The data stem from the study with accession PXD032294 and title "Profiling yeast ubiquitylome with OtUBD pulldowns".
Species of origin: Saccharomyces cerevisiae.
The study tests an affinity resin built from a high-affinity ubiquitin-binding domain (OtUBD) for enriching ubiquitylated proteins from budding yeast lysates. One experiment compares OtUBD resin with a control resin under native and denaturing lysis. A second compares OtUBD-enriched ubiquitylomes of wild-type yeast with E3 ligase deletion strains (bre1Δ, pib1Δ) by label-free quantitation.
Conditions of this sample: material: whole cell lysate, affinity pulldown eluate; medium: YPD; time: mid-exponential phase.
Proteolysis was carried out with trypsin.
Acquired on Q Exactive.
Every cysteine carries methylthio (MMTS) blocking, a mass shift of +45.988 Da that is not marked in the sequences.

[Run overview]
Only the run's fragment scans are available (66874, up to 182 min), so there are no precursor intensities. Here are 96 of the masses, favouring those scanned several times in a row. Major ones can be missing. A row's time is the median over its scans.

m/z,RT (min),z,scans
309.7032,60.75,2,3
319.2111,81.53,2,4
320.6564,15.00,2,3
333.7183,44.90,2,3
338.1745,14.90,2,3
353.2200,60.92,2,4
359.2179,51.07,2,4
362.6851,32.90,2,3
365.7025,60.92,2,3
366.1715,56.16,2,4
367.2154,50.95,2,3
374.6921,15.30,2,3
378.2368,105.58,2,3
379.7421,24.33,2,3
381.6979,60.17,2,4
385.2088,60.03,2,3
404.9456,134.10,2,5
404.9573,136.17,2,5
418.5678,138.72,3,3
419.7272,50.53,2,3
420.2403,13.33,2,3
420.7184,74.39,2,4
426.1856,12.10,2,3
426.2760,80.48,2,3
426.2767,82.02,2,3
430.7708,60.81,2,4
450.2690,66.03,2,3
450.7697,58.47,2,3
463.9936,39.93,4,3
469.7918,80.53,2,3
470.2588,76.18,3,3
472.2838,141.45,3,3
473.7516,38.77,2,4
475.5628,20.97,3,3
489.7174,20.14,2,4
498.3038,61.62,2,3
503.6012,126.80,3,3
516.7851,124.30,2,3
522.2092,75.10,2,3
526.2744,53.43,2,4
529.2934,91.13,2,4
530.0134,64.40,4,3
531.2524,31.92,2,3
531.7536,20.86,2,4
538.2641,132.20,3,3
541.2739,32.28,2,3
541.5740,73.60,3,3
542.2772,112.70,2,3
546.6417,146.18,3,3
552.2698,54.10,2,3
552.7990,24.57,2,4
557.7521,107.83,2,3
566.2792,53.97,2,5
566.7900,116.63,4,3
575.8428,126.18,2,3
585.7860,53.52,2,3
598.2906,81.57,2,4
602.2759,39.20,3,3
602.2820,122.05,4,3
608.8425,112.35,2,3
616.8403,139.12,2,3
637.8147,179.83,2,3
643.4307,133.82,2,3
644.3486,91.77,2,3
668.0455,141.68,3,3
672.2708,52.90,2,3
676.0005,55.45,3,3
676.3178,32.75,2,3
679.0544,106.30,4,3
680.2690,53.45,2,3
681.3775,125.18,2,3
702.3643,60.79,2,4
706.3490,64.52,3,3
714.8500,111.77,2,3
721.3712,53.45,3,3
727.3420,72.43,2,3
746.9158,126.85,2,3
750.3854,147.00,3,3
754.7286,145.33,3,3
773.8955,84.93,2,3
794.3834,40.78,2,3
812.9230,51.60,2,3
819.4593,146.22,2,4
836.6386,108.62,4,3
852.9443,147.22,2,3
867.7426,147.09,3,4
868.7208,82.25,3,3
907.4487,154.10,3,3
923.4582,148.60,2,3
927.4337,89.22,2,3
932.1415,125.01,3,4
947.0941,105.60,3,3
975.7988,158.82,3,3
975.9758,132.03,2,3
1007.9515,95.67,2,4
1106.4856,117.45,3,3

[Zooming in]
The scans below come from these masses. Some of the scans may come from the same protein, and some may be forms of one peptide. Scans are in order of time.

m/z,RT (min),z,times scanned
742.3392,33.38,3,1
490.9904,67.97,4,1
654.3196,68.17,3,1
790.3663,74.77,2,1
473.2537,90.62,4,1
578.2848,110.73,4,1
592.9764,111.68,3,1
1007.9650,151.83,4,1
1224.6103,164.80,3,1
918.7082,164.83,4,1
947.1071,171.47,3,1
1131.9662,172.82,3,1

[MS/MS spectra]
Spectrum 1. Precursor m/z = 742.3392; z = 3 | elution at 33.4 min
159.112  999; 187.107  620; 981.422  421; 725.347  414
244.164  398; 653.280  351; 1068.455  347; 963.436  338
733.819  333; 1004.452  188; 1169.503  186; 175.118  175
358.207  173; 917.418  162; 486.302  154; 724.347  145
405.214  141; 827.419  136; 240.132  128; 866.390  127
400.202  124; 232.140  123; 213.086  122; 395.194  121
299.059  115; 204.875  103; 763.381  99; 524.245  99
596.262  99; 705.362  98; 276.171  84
Proposed sequence: KFEATQEENEQEM(ox)EKNPK - 90%
From: Tricalbin-3 (TCB3, Q03640)
Assignments:
| m/z | ion |
|---|---|
| 244.164 | y2 |
| 358.207 | y3 |
| 486.302 | y4 |
| 276.171 | b2 |
| 405.214 | b3 |
| 705.362 | b6 |
| 963.436 | b8 |
| 827.419 | y7-CH4SO |
| 866.390 | y14-H2O 2+ |

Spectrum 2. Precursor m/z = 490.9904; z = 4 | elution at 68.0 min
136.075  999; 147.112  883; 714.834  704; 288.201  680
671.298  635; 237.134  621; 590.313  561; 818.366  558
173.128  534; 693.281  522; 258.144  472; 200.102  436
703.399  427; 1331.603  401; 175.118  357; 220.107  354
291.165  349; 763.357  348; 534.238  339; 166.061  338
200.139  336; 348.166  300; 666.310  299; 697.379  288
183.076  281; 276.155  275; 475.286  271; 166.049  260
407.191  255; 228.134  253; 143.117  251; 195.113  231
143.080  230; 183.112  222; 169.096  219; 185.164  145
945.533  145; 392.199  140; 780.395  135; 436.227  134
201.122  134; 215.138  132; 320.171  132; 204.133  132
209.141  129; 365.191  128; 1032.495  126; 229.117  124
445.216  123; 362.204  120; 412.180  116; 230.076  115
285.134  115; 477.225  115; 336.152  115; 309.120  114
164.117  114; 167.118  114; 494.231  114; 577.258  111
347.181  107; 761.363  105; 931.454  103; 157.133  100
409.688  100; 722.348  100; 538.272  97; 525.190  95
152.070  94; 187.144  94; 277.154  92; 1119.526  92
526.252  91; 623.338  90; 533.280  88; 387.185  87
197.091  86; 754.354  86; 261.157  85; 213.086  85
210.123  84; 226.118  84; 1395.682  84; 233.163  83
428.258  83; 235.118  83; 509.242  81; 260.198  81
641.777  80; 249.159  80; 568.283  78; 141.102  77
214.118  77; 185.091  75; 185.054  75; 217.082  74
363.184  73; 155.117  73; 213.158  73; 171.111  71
Proposed sequence: AQVHPPPDSTLFHEEEK - 99%
From: Tricalbin-3 (TCB3, Q03640)
Assignments:
| m/z | ion |
|---|---|
| 147.112 | y1 |
| 276.155 | y2 |
| 534.238 | y4 |
| 671.298 | y5 |
| 336.152 | y5 2+ |
| 818.366 | y6 |
| 409.688 | y6 2+ |
| 931.454 | y7 |
| 1032.495 | y8 |
| 1119.526 | y9 |
| 1331.603 | y11 |
| 666.310 | y11 2+ |
| 714.834 | y12 2+ |
| 763.357 | y13 2+ |
| 509.242 | y13 3+ |
| 200.102 | b2 |
| 436.227 | b4 |
| 533.280 | b5 |
| 258.144 | y2-H2O |
| 387.185 | y3-H2O |
| 754.354 | y13-H2O 2+ |
| 183.076 | b2-NH3 |
| 362.204 | int. TLF |
| 365.191 | int. QVH |
| 407.191 | int. PPPD |
| 525.190 | int. HEEE |

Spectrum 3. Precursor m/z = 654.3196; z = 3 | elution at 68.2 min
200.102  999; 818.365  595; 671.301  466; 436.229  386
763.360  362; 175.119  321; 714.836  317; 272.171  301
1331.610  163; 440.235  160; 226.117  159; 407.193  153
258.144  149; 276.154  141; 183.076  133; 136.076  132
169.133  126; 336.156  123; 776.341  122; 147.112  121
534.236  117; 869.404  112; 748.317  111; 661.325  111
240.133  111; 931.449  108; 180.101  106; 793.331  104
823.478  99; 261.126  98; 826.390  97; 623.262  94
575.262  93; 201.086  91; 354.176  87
Same neutral mass as scan 2, in a different charge state and at about the same time. The peaks in common include that scan's y4, y5, y5 2+, y6, y7, y11, y12 2+ and y13 2+.
Proposed sequence: AQVHPPPDSTLFHEEEK - 99%
From: Tricalbin-3 (TCB3, Q03640)
Assignments:
| m/z | ion |
|---|---|
| 147.112 | y1 |
| 276.154 | y2 |
| 534.236 | y4 |
| 671.301 | y5 |
| 336.156 | y5 2+ |
| 818.365 | y6 |
| 931.449 | y7 |
| 1331.610 | y11 |
| 714.836 | y12 2+ |
| 763.360 | y13 2+ |
| 200.102 | b2 |
| 436.229 | b4 |
| 258.144 | y2-H2O |
| 183.076 | b2-NH3 |
| 407.193 | int. PPPD |

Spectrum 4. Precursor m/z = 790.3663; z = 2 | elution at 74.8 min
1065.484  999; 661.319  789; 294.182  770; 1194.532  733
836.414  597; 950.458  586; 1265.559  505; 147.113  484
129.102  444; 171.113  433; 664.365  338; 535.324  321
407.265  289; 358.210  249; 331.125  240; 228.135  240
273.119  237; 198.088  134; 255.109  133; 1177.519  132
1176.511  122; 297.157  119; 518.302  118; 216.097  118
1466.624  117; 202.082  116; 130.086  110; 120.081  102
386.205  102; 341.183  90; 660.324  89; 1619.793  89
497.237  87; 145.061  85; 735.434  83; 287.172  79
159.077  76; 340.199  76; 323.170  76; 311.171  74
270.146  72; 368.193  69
Proposed sequence: LGGSAEDNGDEQIFK - 99%
From: Uncharacterized protein YMR315W (YMR315W, Q04869)
Assignments:
| m/z | ion |
|---|---|
| 147.113 | y1 |
| 294.182 | y2 |
| 407.265 | y3 |
| 535.324 | y4 |
| 664.365 | y5 |
| 836.414 | y7 |
| 950.458 | y8 |
| 1065.484 | y9 |
| 1194.532 | y10 |
| 1265.559 | y11 |
| 171.113 | b2 |
| 228.135 | b3 |
| 386.205 | b5 |
| 129.102 | y1-H2O |
| 130.086 | y1-NH3 |
| 518.302 | y4-NH3 |
| 1176.511 | y10-H2O |
| 297.157 | b4-H2O |
| 368.193 | b5-H2O |
| 497.237 | b6-H2O |
| 358.210 | a5 |
| 145.061 | int. GS |
| 159.077 | int. SA |
| 198.088 | int. GSA-H2O |
| 202.082 | int. GGS |
| 216.097 | int. GSA |
| 273.119 | int. GGSA |
| 120.081 | immonium F |
| 1177.519 | y10-H2O M+1 |

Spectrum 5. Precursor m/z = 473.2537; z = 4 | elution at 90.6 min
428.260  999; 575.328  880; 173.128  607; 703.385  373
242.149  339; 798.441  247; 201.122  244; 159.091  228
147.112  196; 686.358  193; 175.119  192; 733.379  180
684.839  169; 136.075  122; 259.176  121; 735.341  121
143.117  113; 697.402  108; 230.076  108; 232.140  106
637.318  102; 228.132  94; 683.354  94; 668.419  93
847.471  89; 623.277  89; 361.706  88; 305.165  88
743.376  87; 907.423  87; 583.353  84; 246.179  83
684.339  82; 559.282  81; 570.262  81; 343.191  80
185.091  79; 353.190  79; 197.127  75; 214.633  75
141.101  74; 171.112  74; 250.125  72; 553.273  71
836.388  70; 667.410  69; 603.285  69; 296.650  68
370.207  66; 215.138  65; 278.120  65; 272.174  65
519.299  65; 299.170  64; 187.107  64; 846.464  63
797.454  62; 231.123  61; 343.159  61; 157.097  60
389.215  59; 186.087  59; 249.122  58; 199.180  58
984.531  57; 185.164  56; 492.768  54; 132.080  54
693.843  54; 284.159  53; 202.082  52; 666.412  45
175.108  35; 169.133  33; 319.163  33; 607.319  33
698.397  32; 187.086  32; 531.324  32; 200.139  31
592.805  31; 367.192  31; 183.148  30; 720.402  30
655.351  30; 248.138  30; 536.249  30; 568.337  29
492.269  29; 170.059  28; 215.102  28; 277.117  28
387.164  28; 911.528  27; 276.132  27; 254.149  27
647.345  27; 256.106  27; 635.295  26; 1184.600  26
Proposed sequence: KHGQWLNDLTNSHLVK - 90%
From: Vacuolar transporter chaperone complex subunit 2 (VTC2, P43585)
Assignments:
| m/z | ion |
|---|---|
| 147.112 | y1 |
| 246.179 | y2 |
| 583.353 | y5 |
| 697.402 | y6 |
| 798.441 | y7 |
| 911.528 | y8 |
| 637.318 | b5 |
| 319.163 | b5 2+ |
| 733.379 | b6-NH3 |
| 367.192 | b6-NH3 2+ |
| 159.091 | immonium W |

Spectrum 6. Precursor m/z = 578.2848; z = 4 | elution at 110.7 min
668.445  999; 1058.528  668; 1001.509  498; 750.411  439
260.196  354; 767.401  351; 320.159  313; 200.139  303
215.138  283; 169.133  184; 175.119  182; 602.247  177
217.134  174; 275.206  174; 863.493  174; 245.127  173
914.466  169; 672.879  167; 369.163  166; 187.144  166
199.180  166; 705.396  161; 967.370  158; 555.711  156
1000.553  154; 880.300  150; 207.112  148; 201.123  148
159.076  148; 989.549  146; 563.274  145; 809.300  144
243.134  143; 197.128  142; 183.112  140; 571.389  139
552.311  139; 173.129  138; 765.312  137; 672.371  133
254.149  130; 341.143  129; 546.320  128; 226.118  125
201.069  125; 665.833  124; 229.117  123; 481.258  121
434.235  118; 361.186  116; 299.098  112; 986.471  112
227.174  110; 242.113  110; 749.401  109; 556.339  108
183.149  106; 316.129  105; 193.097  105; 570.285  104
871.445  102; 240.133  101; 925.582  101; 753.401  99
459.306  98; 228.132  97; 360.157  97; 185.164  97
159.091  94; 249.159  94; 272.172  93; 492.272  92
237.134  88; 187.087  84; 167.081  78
Proposed sequence: SADRN(deam)GYSDPFVHIFVNDKK - 85%
From: Tricalbin-3 (TCB3, Q03640)
Assignments:
| m/z | ion |
|---|---|
| 275.206 | y2 |
| 750.411 | y6 |
| 863.493 | y7 |
| 1000.553 | y8 |
| 672.371 | y11 2+ |
| 159.076 | b2 |
| 602.247 | b6 |
| 765.312 | b7 |
| 967.370 | b9 |

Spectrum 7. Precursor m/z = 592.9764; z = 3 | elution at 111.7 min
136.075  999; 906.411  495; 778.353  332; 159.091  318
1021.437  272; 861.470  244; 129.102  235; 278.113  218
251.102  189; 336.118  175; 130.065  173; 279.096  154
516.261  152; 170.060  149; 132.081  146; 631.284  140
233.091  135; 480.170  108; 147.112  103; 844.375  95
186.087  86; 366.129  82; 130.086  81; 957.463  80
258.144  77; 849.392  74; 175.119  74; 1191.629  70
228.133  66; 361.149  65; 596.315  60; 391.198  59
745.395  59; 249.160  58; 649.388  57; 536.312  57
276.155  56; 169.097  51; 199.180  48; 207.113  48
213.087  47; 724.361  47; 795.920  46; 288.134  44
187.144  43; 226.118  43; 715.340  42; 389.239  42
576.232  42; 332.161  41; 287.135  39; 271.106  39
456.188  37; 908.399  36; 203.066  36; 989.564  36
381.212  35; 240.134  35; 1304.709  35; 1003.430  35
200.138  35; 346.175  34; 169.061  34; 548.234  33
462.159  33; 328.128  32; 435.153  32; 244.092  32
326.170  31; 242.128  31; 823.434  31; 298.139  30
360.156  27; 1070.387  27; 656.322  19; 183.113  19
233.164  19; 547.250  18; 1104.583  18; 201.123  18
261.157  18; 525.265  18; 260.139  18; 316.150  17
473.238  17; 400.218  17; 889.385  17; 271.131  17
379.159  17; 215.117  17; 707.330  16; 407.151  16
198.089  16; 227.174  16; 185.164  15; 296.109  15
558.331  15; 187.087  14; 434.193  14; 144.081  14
Proposed sequence: WTGQLSDKPDIFLEK - 99%
From: Vacuolar transporter chaperone complex subunit 2 (VTC2, P43585)
Assignments:
| m/z | ion |
|---|---|
| 147.112 | y1 |
| 276.155 | y2 |
| 389.239 | y3 |
| 536.312 | y4 |
| 649.388 | y5 |
| 861.470 | y7 |
| 989.564 | y8 |
| 1104.583 | y9 |
| 1191.629 | y10 |
| 596.315 | y10 2+ |
| 1304.709 | y11 |
| 745.395 | y13 2+ |
| 795.920 | y14 2+ |
| 288.134 | b2 |
| 129.102 | y1-H2O |
| 130.086 | y1-NH3 |
| 258.144 | y2-H2O |
| 456.188 | b4-NH3 |
| 260.139 | a2 |
| 159.091 | immonium W |

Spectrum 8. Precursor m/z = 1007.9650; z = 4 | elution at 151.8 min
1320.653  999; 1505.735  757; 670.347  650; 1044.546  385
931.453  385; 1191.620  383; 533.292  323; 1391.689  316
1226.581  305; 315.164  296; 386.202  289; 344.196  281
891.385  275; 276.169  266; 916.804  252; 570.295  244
Proposed sequence: LGGSAEDNGDEQIFKVDNDESFGVNAEFLNFHEAVSK - 90%
From: Uncharacterized protein YMR315W (YMR315W, Q04869)
Assignments:
| m/z | ion |
|---|---|
| 533.292 | y5 |
| 670.347 | y6 |
| 931.453 | y8 |
| 1044.546 | y9 |
| 1191.620 | y10 |
| 1320.653 | y11 |
| 1391.689 | y12 |
| 1505.735 | y13 |
| 315.164 | b4 |
| 386.202 | b5 |
| 276.169 | int. FK |

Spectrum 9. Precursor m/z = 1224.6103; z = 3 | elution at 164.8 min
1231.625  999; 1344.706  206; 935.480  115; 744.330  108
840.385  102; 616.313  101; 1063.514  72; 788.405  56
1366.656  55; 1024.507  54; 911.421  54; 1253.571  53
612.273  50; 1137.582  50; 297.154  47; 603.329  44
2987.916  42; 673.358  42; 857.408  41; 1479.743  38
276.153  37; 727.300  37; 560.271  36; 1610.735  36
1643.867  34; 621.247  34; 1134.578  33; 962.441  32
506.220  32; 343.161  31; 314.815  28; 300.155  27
Proposed sequence: VYDNLDEILNDPHVDYIDALLPAQFNADIVEK - 90%
From: Uncharacterized protein YMR315W (YMR315W, Q04869)
Assignments:
| m/z | ion |
|---|---|
| 276.153 | y2 |
| 603.329 | y5 |
| 788.405 | y7 |
| 935.480 | y8 |
| 1134.578 | y10 |
| 1231.625 | y11 |
| 616.313 | y11 2+ |
| 1344.706 | y12 |
| 1643.867 | y15 |
| 962.441 | b8 |
| 297.154 | int. PAQ |
| 300.155 | int. IDA |
| 343.161 | int. DNL |
| 506.220 | int. YDNL |
| 612.273 | int. PHVDY |

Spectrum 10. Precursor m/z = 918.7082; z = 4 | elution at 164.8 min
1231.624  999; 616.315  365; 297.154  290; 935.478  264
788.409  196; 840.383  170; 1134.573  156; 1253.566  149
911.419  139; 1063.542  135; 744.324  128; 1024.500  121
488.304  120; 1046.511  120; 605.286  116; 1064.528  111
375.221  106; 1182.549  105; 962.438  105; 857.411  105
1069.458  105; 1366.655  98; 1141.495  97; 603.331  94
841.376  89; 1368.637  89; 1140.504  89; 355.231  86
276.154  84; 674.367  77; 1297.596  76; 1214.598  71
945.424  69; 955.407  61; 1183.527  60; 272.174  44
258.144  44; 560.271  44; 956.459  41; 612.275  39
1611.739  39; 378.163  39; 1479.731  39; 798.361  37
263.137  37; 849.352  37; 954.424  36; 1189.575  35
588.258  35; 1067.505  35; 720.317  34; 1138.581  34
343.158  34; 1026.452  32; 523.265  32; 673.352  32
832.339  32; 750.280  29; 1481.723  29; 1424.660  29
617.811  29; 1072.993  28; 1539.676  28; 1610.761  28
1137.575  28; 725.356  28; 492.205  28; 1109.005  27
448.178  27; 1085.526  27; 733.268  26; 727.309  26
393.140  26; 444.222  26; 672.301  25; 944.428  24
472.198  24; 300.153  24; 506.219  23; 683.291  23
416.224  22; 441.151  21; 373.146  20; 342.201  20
The same neutral mass as scan 9, in a different charge state and at about the same time. Recurring here: scan 9's b8, y2, y5, y7, y8, y10, y11 and y11 2+.
Proposed sequence: VYDNLDEILNDPHVDYIDALLPAQFNADIVEK - 99%
From: Uncharacterized protein YMR315W (YMR315W, Q04869)
Assignments:
| m/z | ion |
|---|---|
| 276.154 | y2 |
| 375.221 | y3 |
| 488.304 | y4 |
| 603.331 | y5 |
| 674.367 | y6 |
| 788.409 | y7 |
| 935.478 | y8 |
| 1063.542 | y9 |
| 1134.573 | y10 |
| 1231.624 | y11 |
| 616.315 | y11 2+ |
| 263.137 | b2 |
| 378.163 | b3 |
| 492.205 | b4 |
| 605.286 | b5 |
| 720.317 | b6 |
| 849.352 | b7 |
| 962.438 | b8 |
| 1189.575 | b10 |
| 258.144 | y2-H2O |
| 1046.511 | y9-NH3 |
| 523.265 | y9-H2O 2+ |
| 1214.598 | y11-NH3 |
| 588.258 | b5-NH3 |
| 944.428 | b8-H2O |
| 297.154 | int. PAQ |
| 300.153 | int. IDA |
| 342.201 | int. IVE |
| 343.158 | int. DNL |
| 393.140 | int. YDN |
| 444.222 | int. PAQF |
| 448.178 | int. FNAD |
| 472.198 | int. NLDE |
| 506.219 | int. YDNL |
| 612.275 | int. PHVDY |
| 725.356 | int. PHVDYI |

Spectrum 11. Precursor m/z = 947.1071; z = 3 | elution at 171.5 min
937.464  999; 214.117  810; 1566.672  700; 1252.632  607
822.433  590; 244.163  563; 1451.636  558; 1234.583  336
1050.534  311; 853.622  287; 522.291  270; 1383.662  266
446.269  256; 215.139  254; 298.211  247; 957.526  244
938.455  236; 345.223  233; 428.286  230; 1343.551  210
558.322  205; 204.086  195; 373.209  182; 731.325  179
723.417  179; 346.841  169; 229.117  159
Proposed sequence: ALICEYSSSLDDIMTTLDTAQEFVK - 90%
From: Tricalbin-3 (TCB3, Q03640)
Assignments:
| m/z | ion |
|---|---|
| 522.291 | y4 |
| 822.433 | y7 |
| 937.464 | y8 |
| 1050.534 | y9 |
| 1252.632 | y11 |
| 1383.662 | y12 |
| 298.211 | b3 |
| 1343.551 | b12 |

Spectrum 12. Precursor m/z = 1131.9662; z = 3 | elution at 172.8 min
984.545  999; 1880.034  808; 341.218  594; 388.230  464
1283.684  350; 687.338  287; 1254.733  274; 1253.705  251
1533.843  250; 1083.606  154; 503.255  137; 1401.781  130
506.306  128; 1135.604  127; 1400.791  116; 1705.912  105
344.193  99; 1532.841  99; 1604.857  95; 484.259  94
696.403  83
Proposed sequence: no reliable match

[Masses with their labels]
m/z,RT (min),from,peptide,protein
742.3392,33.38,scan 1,KFEATQEENEQEM(ox)EKNPK,TCB3
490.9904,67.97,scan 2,AQVHPPPDSTLFHEEEK,TCB3
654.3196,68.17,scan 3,AQVHPPPDSTLFHEEEK,TCB3
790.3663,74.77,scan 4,LGGSAEDNGDEQIFK,YMR315W
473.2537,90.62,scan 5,KHGQWLNDLTNSHLVK,VTC2
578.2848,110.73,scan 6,SADRN(deam)GYSDPFVHIFVNDKK,TCB3
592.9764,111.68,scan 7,WTGQLSDKPDIFLEK,VTC2
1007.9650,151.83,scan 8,LGGSAEDNGDEQIFKVDNDESFGVNAEFLNFHEAVSK,YMR315W
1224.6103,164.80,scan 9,VYDNLDEILNDPHVDYIDALLPAQFNADIVEK,YMR315W
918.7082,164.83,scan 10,VYDNLDEILNDPHVDYIDALLPAQFNADIVEK,YMR315W
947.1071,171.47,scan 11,ALICEYSSSLDDIMTTLDTAQEFVK,TCB3
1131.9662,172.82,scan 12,unknown,-

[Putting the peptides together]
- Scans 1, 2, 3, 6 and 11: 4 peptides of Tricalbin-3 (TCB3, Q03640). These scans cover residues 6-22, 741-765, 957-974 and 1148-1167 of its 1545 residues.
- Scans 4, 8, 9 and 10: 3 peptides of Uncharacterized protein YMR315W (YMR315W, Q04869). These scans cover residues 57-88 and 274-310 of its 349 residues.
- Scans 5 and 7: 2 peptides of Vacuolar transporter chaperone complex subunit 2 (VTC2, P43585). These scans cover residues 308-322 and 500-515 of its 828 residues.